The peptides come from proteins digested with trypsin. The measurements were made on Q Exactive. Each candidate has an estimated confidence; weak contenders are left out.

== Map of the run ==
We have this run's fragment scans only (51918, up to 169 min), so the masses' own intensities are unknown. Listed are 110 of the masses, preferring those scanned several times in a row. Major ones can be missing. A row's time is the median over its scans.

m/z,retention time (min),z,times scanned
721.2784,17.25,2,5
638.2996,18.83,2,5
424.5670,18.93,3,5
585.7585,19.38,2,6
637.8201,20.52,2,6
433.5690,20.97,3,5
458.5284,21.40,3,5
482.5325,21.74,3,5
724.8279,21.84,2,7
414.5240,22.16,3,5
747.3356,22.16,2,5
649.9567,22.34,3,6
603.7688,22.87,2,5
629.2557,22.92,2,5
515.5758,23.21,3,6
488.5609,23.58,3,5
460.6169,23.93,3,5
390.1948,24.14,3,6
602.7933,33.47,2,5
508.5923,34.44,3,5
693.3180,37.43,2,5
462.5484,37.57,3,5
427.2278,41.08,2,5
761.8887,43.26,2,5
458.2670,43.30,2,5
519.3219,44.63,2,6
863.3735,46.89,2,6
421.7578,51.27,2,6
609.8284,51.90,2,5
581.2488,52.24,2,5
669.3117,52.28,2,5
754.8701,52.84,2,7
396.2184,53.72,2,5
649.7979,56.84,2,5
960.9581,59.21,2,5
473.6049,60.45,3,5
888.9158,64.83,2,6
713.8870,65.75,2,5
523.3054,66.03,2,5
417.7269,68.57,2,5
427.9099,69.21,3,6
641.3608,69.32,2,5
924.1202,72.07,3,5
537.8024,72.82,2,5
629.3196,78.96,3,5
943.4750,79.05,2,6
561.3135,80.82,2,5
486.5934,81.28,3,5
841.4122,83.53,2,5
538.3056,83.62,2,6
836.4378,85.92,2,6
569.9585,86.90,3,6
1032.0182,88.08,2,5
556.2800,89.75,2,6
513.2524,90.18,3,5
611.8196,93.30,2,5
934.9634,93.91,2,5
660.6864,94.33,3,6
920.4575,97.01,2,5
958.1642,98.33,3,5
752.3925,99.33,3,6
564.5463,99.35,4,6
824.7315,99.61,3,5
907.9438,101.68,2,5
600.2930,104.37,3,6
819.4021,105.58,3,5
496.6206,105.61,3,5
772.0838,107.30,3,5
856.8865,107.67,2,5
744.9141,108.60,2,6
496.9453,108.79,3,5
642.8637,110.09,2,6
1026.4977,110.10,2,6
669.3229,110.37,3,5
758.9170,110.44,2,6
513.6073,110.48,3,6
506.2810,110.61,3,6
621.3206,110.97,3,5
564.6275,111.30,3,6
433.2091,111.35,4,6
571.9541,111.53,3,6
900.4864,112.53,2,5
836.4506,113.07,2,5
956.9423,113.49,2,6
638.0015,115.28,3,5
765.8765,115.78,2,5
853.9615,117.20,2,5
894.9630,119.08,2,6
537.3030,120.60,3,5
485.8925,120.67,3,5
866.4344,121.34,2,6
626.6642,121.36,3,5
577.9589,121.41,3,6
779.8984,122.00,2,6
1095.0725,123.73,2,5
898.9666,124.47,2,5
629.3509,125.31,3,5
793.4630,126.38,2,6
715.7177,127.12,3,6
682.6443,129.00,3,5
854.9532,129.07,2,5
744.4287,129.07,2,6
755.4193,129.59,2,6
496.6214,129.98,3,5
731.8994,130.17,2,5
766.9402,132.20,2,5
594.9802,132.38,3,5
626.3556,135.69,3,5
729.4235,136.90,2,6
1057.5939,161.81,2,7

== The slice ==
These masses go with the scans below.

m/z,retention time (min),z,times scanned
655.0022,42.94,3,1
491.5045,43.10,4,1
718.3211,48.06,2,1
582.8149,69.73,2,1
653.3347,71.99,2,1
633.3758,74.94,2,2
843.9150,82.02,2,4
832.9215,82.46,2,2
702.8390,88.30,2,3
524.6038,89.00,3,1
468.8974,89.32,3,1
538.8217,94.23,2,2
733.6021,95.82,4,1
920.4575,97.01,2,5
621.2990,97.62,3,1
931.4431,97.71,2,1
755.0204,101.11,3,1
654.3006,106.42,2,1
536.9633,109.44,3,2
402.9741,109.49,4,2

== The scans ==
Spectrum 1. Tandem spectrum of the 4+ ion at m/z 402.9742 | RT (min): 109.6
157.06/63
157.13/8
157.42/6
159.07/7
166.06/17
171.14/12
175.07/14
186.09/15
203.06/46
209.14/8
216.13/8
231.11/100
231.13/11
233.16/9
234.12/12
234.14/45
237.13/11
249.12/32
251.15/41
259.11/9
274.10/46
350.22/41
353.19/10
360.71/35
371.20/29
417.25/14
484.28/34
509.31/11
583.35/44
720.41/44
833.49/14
Suggested sequence: EFISDAIIHVLHSK (high)
Fragment ions:
m/z 175.07: internal SD-CO
m/z 203.06: internal SD
m/z 209.14: internal HV-CO
m/z 216.13: y_2-H2O
m/z 234.14: y_2
m/z 237.13: internal HV
m/z 249.12: a_2
m/z 251.15: internal IH
m/z 259.11: b_2-H2O
m/z 274.10: internal SDA
m/z 350.22: internal IHV
m/z 353.19: y_3-H2O
m/z 360.71: y_6++
m/z 371.20: y_3
m/z 417.25: y_7++
m/z 484.28: y_4
m/z 509.31: y_9++
m/z 583.35: y_5
m/z 720.41: y_6
m/z 833.49: y_7

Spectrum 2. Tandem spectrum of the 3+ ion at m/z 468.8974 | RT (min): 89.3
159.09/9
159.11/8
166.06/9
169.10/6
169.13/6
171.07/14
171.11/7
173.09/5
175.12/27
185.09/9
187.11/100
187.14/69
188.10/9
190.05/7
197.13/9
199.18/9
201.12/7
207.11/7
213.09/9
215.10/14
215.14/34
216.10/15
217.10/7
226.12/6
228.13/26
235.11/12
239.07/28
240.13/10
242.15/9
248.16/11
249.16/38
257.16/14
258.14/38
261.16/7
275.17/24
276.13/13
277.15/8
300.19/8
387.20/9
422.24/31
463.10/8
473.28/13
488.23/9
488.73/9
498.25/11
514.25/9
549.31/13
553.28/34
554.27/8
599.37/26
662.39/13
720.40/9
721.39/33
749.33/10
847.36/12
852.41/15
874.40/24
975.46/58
Suggested sequence: NTTITGLEMFQK plus a sodium ion in place of a proton (+21.982 Da), site not determined (fairly high)
Fragment ions:
m/z 188.10: a_2
m/z 216.10: b_2
m/z 257.16: y_2-H2O
m/z 258.14: y_2-NH3
m/z 275.17: y_2
m/z 422.24: y_3
m/z 488.23: y_8++
m/z 488.73: y_8++ iso1
m/z 514.25: b_5-NH3
m/z 553.28: y_4
m/z 852.41: b_8
m/z 874.40: y_7
m/z 975.46: y_8

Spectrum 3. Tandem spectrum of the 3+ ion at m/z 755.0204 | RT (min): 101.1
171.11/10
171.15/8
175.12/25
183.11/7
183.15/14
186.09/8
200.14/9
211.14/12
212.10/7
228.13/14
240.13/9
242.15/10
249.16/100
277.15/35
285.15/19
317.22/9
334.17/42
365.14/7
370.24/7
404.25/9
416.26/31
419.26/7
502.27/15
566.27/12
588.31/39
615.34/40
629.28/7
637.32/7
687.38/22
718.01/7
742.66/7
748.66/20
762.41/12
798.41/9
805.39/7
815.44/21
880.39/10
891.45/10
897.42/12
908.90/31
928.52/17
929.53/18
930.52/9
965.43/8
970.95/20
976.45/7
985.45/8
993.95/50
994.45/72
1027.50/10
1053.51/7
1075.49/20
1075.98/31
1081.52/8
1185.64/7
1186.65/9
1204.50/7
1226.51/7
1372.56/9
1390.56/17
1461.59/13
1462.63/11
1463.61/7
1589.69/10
Suggested sequence: IYGLGGIQAGEMC(+57.02)EFPNSGIK plus a sodium ion in place of a proton (+21.982 Da), site not determined (fairly high)
Fragment ions:
m/z 171.11: internal GL
m/z 212.10: internal PN
m/z 228.13: internal GLG
m/z 242.15: internal IQ
m/z 249.16: a_2
m/z 277.15: b_2
m/z 285.15: internal GLGG
m/z 317.22: y_3
m/z 334.17: b_3
m/z 404.25: y_4
m/z 615.34: y_6
m/z 762.41: y_7
m/z 880.39: y_16++
m/z 891.45: y_8
m/z 908.90: y_17++
m/z 965.43: y_18++
m/z 985.45: y_19-NH3++
m/z 993.95: y_19++
m/z 994.45: y_19++ iso1
m/z 1075.49: y_20++
m/z 1075.98: y_20++ iso1
m/z 1081.52: b_11
m/z 1372.56: y_12-H2O
m/z 1390.56: y_12
m/z 1461.59: y_13

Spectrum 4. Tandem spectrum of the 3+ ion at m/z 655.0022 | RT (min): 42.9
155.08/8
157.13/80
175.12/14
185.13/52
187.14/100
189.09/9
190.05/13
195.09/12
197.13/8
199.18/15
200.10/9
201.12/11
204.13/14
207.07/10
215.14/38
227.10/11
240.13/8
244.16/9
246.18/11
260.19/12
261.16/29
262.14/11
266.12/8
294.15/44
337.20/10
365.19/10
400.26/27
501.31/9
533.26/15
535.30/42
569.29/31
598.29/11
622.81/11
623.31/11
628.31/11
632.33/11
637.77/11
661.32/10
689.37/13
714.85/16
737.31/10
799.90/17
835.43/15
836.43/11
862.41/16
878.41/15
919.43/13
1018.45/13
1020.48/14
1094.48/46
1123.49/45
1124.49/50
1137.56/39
Suggested sequence: VGHAGLPGHPELHC(+57.02)TPGVK (high)
Fragment ions:
m/z 246.18: y_2
m/z 266.12: internal GHA
m/z 294.15: b_3
m/z 337.20: a_4
m/z 365.19: b_4
m/z 400.26: y_4
m/z 501.31: y_5
m/z 535.30: b_6
m/z 569.29: y_10++
m/z 661.32: y_6
m/z 689.37: b_8
m/z 714.85: y_13++
m/z 799.90: y_15++
m/z 835.43: y_16++
m/z 1137.56: y_10

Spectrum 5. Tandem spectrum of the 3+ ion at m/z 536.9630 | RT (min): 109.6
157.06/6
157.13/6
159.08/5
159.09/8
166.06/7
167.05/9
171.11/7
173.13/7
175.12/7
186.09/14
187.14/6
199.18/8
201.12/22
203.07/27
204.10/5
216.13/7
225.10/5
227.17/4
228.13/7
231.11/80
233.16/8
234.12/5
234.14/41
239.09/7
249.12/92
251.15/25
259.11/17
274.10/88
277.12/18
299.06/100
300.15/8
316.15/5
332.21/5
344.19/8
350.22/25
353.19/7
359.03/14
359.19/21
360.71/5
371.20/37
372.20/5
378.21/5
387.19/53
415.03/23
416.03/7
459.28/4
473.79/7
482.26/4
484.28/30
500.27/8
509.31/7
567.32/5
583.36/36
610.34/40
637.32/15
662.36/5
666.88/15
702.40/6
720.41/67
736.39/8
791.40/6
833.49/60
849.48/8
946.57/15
Same neutral mass as scan 1, in a different charge state and at about the same time. The peaks in common include that scan's y_2, y_3, y_4, y_5, y_6, y_6++, y_7 and y_9++.
Suggested sequence: EFISDAIIHVLHSK (high)
Fragment ions:
m/z 173.13: internal IS-CO
m/z 199.18: internal II-CO
m/z 201.12: internal IS
m/z 203.07: internal SD
m/z 216.13: y_2-H2O
m/z 225.10: internal HS
m/z 227.17: internal II
m/z 234.14: y_2
m/z 249.12: a_2
m/z 251.15: internal IH
m/z 259.11: b_2-H2O
m/z 274.10: internal SDA
m/z 277.12: b_2
m/z 300.15: internal DAI
m/z 316.15: internal ISD
m/z 350.22: internal IHV
m/z 353.19: y_3-H2O
m/z 360.71: y_6++
m/z 371.20: y_3
m/z 387.19: internal ISDA
m/z 473.79: y_8++
m/z 484.28: y_4
m/z 509.31: y_9++
m/z 583.36: y_5
m/z 610.34: y_11++
m/z 666.88: y_12++
m/z 702.40: y_6-H2O
m/z 720.41: y_6
m/z 833.49: y_7
m/z 946.57: y_8

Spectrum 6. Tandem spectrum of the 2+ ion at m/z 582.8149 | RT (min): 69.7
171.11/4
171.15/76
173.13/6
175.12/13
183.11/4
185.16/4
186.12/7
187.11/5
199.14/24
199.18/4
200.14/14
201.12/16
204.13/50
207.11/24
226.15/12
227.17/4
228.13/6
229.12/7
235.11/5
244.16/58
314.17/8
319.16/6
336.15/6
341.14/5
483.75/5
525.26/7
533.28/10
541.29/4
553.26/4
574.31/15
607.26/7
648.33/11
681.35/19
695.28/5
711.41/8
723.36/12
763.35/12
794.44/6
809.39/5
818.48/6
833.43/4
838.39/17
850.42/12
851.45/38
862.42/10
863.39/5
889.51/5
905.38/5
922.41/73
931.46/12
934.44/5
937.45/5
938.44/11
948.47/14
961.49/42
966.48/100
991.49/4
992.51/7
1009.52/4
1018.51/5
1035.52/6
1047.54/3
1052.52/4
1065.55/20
Suggested sequence: VVDGLGVAIDGK and a sodium ion in place of a proton (+21.982 Da), position not fixed by the fragments (fairly high)
Fragment ions:
m/z 171.11: internal GL
m/z 171.15: a_2
m/z 186.12: y_2-H2O
m/z 187.11: y_2-NH3
m/z 199.14: b_2
m/z 204.13: y_2
m/z 228.13: internal GLG
m/z 314.17: b_3
m/z 341.14: y_3
m/z 483.75: y_10++
m/z 525.26: y_5
m/z 533.28: y_11++
m/z 541.29: b_6
m/z 574.31: parent-NH3++
m/z 681.35: y_7
m/z 794.44: y_8
m/z 851.45: y_9
m/z 948.47: y_10-H2O
m/z 961.49: b_10
m/z 966.48: y_10
m/z 1018.51: b_11
m/z 1047.54: y_11-H2O
m/z 1065.55: y_11

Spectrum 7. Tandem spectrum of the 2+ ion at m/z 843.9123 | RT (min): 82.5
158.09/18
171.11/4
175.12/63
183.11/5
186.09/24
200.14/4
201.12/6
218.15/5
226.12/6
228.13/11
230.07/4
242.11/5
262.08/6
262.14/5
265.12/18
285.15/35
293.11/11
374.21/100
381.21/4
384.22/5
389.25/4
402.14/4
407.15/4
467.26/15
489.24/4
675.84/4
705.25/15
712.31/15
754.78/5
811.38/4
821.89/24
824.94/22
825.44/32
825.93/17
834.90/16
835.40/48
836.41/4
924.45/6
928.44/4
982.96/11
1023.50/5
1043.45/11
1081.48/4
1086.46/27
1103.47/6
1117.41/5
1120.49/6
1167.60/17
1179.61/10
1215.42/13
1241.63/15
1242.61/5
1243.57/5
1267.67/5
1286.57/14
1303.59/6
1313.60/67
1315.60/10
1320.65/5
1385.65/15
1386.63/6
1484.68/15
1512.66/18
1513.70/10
Suggested sequence: none found

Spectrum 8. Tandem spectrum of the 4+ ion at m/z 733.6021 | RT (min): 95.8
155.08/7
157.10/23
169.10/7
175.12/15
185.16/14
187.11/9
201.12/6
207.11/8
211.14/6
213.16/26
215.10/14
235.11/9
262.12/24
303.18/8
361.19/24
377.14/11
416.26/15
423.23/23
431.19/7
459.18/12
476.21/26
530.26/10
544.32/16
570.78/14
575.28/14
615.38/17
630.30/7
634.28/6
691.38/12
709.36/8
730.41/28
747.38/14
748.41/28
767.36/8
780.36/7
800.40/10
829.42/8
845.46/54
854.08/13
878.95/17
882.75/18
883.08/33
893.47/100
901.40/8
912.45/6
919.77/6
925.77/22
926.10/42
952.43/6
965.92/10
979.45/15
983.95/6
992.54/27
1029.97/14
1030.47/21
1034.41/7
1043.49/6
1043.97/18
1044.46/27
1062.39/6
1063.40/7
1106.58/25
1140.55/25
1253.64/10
Suggested sequence: not identified

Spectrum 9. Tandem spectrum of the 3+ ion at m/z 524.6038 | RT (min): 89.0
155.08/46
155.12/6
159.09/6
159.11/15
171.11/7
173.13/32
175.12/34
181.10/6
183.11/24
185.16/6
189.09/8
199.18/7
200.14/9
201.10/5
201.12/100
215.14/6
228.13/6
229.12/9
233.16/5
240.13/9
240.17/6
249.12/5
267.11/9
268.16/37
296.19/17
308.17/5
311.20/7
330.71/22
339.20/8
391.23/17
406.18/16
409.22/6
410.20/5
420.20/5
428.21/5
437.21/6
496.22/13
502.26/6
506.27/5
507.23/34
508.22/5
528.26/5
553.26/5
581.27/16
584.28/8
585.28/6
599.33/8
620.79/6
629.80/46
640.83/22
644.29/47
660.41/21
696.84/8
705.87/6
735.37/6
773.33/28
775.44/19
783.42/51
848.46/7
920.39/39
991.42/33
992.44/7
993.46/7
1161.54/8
Suggested sequence: LSLPGLAFEHTAC(+57.02)R (low) / ISLPGLAFEHTAC(+57.02)R (low)
Fragment ions, taking the likeliest candidate:
m/z 155.08: internal PG
m/z 171.11: internal GL
m/z 173.13: a_2
m/z 175.12: y_1
m/z 183.11: b_2-H2O
m/z 201.12: b_2
m/z 267.11: internal EH
m/z 268.16: internal LPG
m/z 296.19: b_3-H2O
m/z 339.20: internal PGLA
m/z 406.18: y_3
m/z 420.20: y_11+++
m/z 496.22: y_8++
m/z 507.23: y_4
m/z 581.27: y_10++
m/z 620.79: y_11-H2O++
m/z 629.80: y_11++
m/z 644.29: y_5
m/z 773.33: y_6
m/z 920.39: y_7
m/z 991.42: y_8
m/z 1161.54: y_10

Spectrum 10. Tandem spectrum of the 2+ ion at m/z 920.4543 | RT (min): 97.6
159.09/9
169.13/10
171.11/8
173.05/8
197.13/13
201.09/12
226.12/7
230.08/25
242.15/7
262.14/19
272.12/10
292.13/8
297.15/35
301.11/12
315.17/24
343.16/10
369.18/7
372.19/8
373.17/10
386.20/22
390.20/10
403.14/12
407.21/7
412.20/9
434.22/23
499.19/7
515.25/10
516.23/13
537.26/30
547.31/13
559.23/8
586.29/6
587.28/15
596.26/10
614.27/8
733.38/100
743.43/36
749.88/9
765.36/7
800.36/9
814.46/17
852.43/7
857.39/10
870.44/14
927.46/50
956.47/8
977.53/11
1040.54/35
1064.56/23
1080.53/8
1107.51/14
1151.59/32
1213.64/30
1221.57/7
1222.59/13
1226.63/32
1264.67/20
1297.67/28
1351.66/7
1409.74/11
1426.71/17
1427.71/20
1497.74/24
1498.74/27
Suggested sequence: GDGIAEAWLGHPVFQDK (high)
Fragment ions:
m/z 159.09: imm(W)
m/z 169.13: internal PV-CO
m/z 171.11: internal GI
m/z 173.05: b_2
m/z 197.13: internal PV
m/z 201.09: internal AE
m/z 230.08: b_3
m/z 242.15: internal GIA
m/z 262.14: y_2
m/z 272.12: internal AEA
m/z 315.17: a_4
m/z 343.16: b_4
m/z 372.19: y_3-H2O
m/z 373.17: y_3-NH3
m/z 390.20: y_3
m/z 537.26: y_4
m/z 587.28: internal PVFQD
m/z 596.26: b_7-H2O
m/z 614.27: b_7
m/z 733.38: y_6
m/z 800.36: b_8
m/z 852.43: y_7-H2O
m/z 870.44: y_7
m/z 927.46: y_8
m/z 1040.54: y_9
m/z 1107.51: b_11
m/z 1226.63: y_10
m/z 1297.67: y_11
m/z 1426.71: y_12
m/z 1427.71: y_12 iso1
m/z 1497.74: y_13
m/z 1498.74: y_13 iso1

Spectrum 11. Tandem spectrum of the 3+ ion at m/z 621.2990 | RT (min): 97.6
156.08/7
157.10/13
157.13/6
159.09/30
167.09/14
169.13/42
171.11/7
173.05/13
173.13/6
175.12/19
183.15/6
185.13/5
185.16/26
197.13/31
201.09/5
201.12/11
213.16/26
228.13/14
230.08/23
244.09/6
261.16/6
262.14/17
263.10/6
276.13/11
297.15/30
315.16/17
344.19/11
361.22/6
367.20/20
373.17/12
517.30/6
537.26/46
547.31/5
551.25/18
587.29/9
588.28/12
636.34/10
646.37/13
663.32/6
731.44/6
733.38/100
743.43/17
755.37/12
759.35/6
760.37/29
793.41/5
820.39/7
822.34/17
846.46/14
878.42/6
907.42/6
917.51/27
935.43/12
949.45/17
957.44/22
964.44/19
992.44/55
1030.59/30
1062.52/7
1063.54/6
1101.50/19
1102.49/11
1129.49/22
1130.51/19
Relative to scan 10, this peptide measures about 21.98 Da heavier. The peaks in common include that scan's b_2, b_3, y_2, y_4 and y_6. Shifted by that mass: scan 10's b_8 to 822.34, b_11 to 1129.49.
Suggested sequence: GDGIAEAWLGHPVFQDK and a sodium ion in place of a proton (+21.982 Da), position not fixed by the fragments (fairly high)
Fragment ions:
m/z 159.09: imm(W)
m/z 173.05: b_2
m/z 230.08: b_3
m/z 262.14: y_2
m/z 344.19: internal PVF
m/z 367.20: y_6++
m/z 373.17: y_3-NH3
m/z 537.26: y_4
m/z 636.34: y_5
m/z 663.32: b_13++
m/z 733.38: y_6
m/z 760.37: y_13++
m/z 822.34: b_8
m/z 907.42: a_9
m/z 935.43: b_9
m/z 964.44: a_10
m/z 992.44: b_10
m/z 1101.50: a_11
m/z 1129.49: b_11

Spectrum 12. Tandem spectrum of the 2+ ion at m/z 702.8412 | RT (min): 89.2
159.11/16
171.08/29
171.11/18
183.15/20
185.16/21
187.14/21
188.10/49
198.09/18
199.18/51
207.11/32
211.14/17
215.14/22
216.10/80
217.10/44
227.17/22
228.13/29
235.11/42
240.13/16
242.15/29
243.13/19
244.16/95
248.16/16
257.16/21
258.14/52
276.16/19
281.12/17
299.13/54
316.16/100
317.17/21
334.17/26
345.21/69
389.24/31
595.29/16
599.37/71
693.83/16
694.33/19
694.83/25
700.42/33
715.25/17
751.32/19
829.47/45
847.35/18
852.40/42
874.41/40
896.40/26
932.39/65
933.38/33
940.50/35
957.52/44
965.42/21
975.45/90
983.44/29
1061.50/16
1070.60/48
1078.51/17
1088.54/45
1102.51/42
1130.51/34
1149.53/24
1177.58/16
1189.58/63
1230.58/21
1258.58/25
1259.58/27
Same neutral mass as scan 2, in a different charge state and at about the same time. Shared peaks include that scan's b_2, b_8, y_7 and y_8.
Suggested sequence: NTTITGLEMFQK with a sodium ion in place of a proton (+21.982 Da); the site is not settled (fairly high)
Fragment ions:
m/z 188.10: a_2
m/z 198.09: b_2-H2O
m/z 216.10: b_2
m/z 257.16: y_2-H2O
m/z 258.14: y_2-NH3
m/z 299.13: b_3-H2O
m/z 595.29: y_10++
m/z 693.83: parent-H2O++
m/z 694.33: parent-NH3++
m/z 694.83: parent-NH3++ iso1
m/z 852.40: b_8
m/z 874.41: y_7
m/z 975.45: y_8
m/z 983.44: b_9
m/z 1088.54: y_9
m/z 1102.51: a_10
m/z 1130.51: b_10
m/z 1189.58: y_10

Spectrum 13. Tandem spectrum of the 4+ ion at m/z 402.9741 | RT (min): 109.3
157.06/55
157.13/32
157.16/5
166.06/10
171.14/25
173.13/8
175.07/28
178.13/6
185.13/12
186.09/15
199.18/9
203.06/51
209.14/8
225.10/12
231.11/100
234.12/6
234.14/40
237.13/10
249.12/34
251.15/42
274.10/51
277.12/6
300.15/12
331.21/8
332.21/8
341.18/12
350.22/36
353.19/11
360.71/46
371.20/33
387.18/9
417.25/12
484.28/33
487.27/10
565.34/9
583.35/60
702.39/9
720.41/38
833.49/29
The same neutral mass as scan 5, at another charge and at about the same time. Recurring here: that scan's b_2, y_2, y_3, y_4, y_5, y_6, y_6++ and y_7.
Suggested sequence: EFISDAIIHVLHSK (high)
Fragment ions:
m/z 234.14: y_2
m/z 249.12: a_2
m/z 274.10: internal SDA
m/z 277.12: b_2
m/z 300.15: internal DAI
m/z 350.22: internal IHV
m/z 353.19: y_3-H2O
m/z 360.71: y_6++
m/z 371.20: y_3
m/z 387.18: internal ISDA
m/z 417.25: y_7++
m/z 484.28: y_4
m/z 487.27: internal HVLH
m/z 565.34: y_5-H2O
m/z 583.35: y_5
m/z 702.39: y_6-H2O
m/z 720.41: y_6
m/z 833.49: y_7

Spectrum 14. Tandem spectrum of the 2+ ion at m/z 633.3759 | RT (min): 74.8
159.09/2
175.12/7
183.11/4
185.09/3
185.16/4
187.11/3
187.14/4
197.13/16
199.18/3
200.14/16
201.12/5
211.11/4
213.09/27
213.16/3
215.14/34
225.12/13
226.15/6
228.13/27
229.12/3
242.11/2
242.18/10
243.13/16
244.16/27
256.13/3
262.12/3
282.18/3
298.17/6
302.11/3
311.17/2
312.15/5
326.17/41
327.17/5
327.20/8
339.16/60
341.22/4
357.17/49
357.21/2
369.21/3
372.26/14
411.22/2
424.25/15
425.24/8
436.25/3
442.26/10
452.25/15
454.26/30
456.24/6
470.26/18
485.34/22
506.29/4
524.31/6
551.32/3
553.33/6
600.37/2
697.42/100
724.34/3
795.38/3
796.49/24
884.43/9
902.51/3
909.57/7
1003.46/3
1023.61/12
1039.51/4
Suggested sequence: IDQIVKHWVK (very low)
Fragment ions:
m/z 159.09: imm(W)
m/z 201.12: a_2
m/z 211.11: b_2-H2O
m/z 229.12: b_2
m/z 339.16: b_3-H2O
m/z 341.22: internal QIV
m/z 357.17: b_3
m/z 442.26: a_4
m/z 452.25: b_4-H2O
m/z 456.24: internal DQIV
m/z 470.26: b_4
m/z 551.32: b_5-H2O
m/z 697.42: b_6

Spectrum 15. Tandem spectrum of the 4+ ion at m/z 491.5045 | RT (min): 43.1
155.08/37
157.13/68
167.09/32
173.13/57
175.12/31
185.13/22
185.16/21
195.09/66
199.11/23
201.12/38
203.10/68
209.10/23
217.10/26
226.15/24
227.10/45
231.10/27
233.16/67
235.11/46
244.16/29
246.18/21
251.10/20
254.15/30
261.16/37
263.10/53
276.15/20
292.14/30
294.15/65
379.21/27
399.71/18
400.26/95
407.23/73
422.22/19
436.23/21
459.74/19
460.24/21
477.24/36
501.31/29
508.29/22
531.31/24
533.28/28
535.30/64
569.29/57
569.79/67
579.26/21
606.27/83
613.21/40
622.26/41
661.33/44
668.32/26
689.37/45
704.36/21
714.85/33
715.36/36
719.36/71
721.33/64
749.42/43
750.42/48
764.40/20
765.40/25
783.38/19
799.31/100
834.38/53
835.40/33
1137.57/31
Same neutral mass as scan 4, in a different charge state and at about the same time. Shared peaks include scan 4's b_8, y_2, y_4, y_5, y_6, y_10, y_10++ and y_13++.
Suggested sequence: VGHAGLPGHPELHC(+57.02)TPGVK (high)
Fragment ions:
m/z 246.18: y_2
m/z 254.15: internal PGV
m/z 276.15: b_9+++
m/z 292.14: internal PGH
m/z 294.15: b_3
m/z 379.21: internal HAGL
m/z 400.26: y_4
m/z 422.22: b_5
m/z 501.31: y_5
m/z 535.30: b_6
m/z 569.29: y_10++
m/z 569.79: y_10++ iso1
m/z 661.33: y_6
m/z 689.37: b_8
m/z 714.85: y_13++
m/z 715.36: y_13++ iso1
m/z 1137.57: y_10

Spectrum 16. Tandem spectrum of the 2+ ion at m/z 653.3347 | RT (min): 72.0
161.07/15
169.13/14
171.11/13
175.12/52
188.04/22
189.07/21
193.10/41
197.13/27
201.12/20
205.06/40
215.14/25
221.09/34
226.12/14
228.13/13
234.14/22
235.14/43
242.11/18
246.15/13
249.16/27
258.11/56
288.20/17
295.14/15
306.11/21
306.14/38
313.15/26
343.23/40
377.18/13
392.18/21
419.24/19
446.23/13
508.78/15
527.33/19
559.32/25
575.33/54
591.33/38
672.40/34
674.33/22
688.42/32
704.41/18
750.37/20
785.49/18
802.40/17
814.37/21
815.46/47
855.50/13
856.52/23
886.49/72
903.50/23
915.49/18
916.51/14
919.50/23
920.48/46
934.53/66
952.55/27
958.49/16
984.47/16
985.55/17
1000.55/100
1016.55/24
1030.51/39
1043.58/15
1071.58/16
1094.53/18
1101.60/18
Suggested sequence: GM(+15.99)TPSQIGVMLR (high)
Fragment ions:
m/z 175.12: y_1
m/z 205.06: b_2
m/z 242.11: b_3-CH4SO
m/z 288.20: y_2
m/z 295.14: internal PSQ-H2O
m/z 306.11: b_3
m/z 313.15: internal PSQ
m/z 419.24: y_3
m/z 575.33: y_5
m/z 688.42: y_6
m/z 903.50: y_8
m/z 1000.55: y_9
m/z 1101.60: y_10

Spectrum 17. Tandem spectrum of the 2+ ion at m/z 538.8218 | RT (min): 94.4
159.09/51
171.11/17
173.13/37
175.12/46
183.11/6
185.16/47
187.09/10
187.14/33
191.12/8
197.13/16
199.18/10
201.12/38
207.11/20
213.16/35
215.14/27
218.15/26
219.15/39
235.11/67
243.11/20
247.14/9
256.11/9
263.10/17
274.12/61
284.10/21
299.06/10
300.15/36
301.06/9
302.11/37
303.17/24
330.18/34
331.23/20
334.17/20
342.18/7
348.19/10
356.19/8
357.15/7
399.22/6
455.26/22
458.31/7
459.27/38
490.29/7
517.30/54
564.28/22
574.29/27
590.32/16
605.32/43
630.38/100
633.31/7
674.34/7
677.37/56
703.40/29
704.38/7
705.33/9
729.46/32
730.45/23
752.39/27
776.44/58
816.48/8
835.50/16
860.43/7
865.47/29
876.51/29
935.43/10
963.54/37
Suggested sequence: ISFVIGEIAK (high)
Fragment ions:
m/z 173.13: a_2
m/z 183.11: b_2-H2O
m/z 201.12: b_2
m/z 218.15: y_2
m/z 300.15: internal IGE
m/z 330.18: b_3-H2O
m/z 331.23: y_3
m/z 334.17: internal SFV
m/z 348.19: b_3
m/z 399.22: internal VIGE
m/z 517.30: y_5
m/z 630.38: y_6
m/z 729.46: y_7
m/z 876.51: y_8
m/z 963.54: y_9

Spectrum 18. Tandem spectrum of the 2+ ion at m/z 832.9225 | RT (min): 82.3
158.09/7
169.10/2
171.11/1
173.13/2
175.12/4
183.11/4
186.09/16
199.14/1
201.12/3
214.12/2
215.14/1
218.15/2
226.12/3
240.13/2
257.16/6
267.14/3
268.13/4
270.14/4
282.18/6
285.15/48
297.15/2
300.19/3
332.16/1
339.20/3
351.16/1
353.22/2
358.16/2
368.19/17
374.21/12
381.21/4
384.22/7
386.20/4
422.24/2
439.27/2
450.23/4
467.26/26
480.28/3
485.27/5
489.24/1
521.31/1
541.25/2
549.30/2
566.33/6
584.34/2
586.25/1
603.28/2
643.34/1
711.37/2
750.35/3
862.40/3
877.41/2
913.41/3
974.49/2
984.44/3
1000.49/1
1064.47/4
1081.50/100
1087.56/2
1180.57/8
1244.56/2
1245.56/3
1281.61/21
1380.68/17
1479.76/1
Suggested sequence: NAVVTVPAYFNDAQR (high)
Fragment ions:
m/z 158.09: a_2
m/z 169.10: internal PA
m/z 171.11: internal AV
m/z 173.13: internal VT-CO
m/z 175.12: y_1
m/z 183.11: internal VT-H2O
m/z 186.09: b_2
m/z 199.14: internal VV
m/z 201.12: internal VT
m/z 257.16: a_3
m/z 267.14: b_3-H2O
m/z 268.13: b_3-NH3
m/z 282.18: internal VVT-H2O
m/z 285.15: b_3
m/z 300.19: internal VVT
m/z 332.16: internal PAY
m/z 374.21: y_3
m/z 384.22: b_4
m/z 467.26: b_5-H2O
m/z 485.27: b_5
m/z 489.24: y_4
m/z 541.25: y_9++
m/z 566.33: b_6-H2O
m/z 584.34: b_6
m/z 586.25: y_5-NH3
m/z 603.28: y_5
m/z 750.35: y_6
m/z 913.41: y_7
m/z 984.44: y_8
m/z 1064.47: y_9-NH3
m/z 1081.50: y_9
m/z 1180.57: y_10
m/z 1281.61: y_11
m/z 1380.68: y_12
m/z 1479.76: y_13

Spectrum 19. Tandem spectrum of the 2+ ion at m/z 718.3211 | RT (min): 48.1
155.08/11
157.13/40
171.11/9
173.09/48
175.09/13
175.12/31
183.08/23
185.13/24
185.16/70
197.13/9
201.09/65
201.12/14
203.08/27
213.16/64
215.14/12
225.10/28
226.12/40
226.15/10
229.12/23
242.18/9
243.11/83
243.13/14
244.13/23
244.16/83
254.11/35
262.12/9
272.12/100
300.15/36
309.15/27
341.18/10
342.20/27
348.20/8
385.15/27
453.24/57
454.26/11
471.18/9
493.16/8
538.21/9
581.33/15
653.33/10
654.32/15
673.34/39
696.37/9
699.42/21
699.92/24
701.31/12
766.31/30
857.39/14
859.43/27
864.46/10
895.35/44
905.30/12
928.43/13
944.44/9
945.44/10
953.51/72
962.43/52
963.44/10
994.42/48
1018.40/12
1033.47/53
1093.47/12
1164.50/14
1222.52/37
Suggested sequence: EAAMACYDKPIHS (high)
Fragment ions:
m/z 173.09: a_2
m/z 183.08: b_2-H2O
m/z 201.09: b_2
m/z 225.10: y_2-H2O
m/z 243.11: y_2
m/z 244.13: a_3
m/z 254.11: b_3-H2O
m/z 272.12: b_3
m/z 341.18: internal DKP
m/z 348.20: internal PIH
m/z 385.15: b_4-H2O
m/z 453.24: y_4
m/z 581.33: y_5
m/z 696.37: y_6
m/z 859.43: y_7
m/z 962.43: y_8
m/z 1033.47: y_9
m/z 1164.50: y_10

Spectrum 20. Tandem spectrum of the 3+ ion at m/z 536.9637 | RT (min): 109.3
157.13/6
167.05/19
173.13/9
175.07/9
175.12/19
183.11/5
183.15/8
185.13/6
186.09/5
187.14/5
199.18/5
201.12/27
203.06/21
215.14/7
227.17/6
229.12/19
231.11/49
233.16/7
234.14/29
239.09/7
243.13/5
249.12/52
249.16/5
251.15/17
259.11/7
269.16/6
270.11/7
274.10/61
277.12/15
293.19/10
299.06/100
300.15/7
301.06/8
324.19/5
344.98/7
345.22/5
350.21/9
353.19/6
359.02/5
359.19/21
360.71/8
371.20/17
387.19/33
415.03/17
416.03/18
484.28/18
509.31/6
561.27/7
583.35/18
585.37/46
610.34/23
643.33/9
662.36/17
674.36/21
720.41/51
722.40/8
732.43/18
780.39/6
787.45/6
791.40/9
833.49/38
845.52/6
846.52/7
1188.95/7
Same neutral mass as scan 1, in a different charge state and at about the same time. Shared peaks include scan 1's y_2, y_3, y_4, y_5, y_6, y_6++, y_7 and y_9++.
Suggested sequence: EFISDAIIHVLHSK (high)
Fragment ions:
m/z 234.14: y_2
m/z 249.12: a_2
m/z 259.11: b_2-H2O
m/z 274.10: internal SDA
m/z 277.12: b_2
m/z 300.15: internal DAI
m/z 350.21: internal IHV
m/z 353.19: y_3-H2O
m/z 360.71: y_6++
m/z 371.20: y_3
m/z 387.19: internal ISDA
m/z 484.28: y_4
m/z 509.31: y_9++
m/z 583.35: y_5
m/z 610.34: y_11++
m/z 720.41: y_6
m/z 833.49: y_7

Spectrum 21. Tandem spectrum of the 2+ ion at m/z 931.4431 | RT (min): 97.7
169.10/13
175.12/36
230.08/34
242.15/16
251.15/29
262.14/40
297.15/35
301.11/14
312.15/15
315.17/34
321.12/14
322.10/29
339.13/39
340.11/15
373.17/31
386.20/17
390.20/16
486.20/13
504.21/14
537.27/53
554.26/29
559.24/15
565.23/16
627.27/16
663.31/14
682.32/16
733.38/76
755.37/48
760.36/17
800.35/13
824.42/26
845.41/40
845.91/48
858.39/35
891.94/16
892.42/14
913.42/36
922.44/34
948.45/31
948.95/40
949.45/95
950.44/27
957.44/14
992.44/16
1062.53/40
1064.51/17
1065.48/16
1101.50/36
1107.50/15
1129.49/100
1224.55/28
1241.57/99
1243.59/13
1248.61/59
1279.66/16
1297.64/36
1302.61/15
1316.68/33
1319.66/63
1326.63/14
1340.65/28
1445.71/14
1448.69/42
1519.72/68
Suggested sequence: none found

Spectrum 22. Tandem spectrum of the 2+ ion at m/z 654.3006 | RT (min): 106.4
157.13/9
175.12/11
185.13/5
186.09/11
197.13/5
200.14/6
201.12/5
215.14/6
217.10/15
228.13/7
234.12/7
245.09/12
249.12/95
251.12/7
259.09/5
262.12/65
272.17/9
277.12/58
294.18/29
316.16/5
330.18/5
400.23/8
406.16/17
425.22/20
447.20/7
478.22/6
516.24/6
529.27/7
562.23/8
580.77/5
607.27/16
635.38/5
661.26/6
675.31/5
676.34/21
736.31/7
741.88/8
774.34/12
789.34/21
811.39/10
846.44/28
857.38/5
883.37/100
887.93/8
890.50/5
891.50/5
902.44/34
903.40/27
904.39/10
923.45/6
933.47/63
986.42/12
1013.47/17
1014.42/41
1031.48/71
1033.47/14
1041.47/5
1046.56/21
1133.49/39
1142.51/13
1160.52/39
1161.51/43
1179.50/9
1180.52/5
Suggested sequence: FEELNMDLFK with a sodium ion in place of a proton (+21.982 Da) (unlocalised) (fairly high)
Fragment ions:
m/z 249.12: a_2
m/z 277.12: b_2
m/z 294.18: y_2
m/z 406.16: b_3
m/z 516.24: y_8++
m/z 580.77: y_9++
m/z 675.31: y_5
m/z 902.44: y_7
m/z 986.42: a_8
m/z 1013.47: y_8-H2O
m/z 1014.42: b_8
m/z 1031.48: y_8
m/z 1142.51: y_9-H2O
m/z 1160.52: y_9

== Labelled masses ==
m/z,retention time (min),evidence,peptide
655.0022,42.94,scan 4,VGHAGLPGHPELHC(+57.02)TPGVK
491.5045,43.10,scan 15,VGHAGLPGHPELHC(+57.02)TPGVK
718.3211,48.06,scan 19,EAAMACYDKPIHS
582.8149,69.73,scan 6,"VVDGLGVAIDGK plus a sodium ion in place of a proton (+21.982 Da), site not determined"
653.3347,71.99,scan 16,GM(+15.99)TPSQIGVMLR
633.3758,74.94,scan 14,IDQIVKHWVK (only a guess)
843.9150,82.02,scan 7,not assigned
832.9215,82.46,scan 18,NAVVTVPAYFNDAQR
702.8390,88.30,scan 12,NTTITGLEMFQK with a sodium ion in place of a proton (+21.982 Da); the site is not settled
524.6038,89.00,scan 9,LSLPGLAFEHTAC(+57.02)R (I or L uncertain)
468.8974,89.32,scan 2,"NTTITGLEMFQK and a sodium ion in place of a proton (+21.982 Da), position not fixed by the fragments"
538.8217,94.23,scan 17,ISFVIGEIAK
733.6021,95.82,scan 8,not assigned
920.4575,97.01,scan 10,GDGIAEAWLGHPVFQDK
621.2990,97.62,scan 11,"GDGIAEAWLGHPVFQDK, carrying a sodium ion in place of a proton (+21.982 Da) at an undetermined site"
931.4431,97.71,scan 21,not assigned
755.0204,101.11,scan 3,"IYGLGGIQAGEMC(+57.02)EFPNSGIK plus a sodium ion in place of a proton (+21.982 Da), site not determined"
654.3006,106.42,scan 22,"FEELNMDLFK and a sodium ion in place of a proton (+21.982 Da), position not fixed by the fragments"
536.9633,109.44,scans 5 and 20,EFISDAIIHVLHSK
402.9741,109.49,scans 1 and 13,EFISDAIIHVLHSK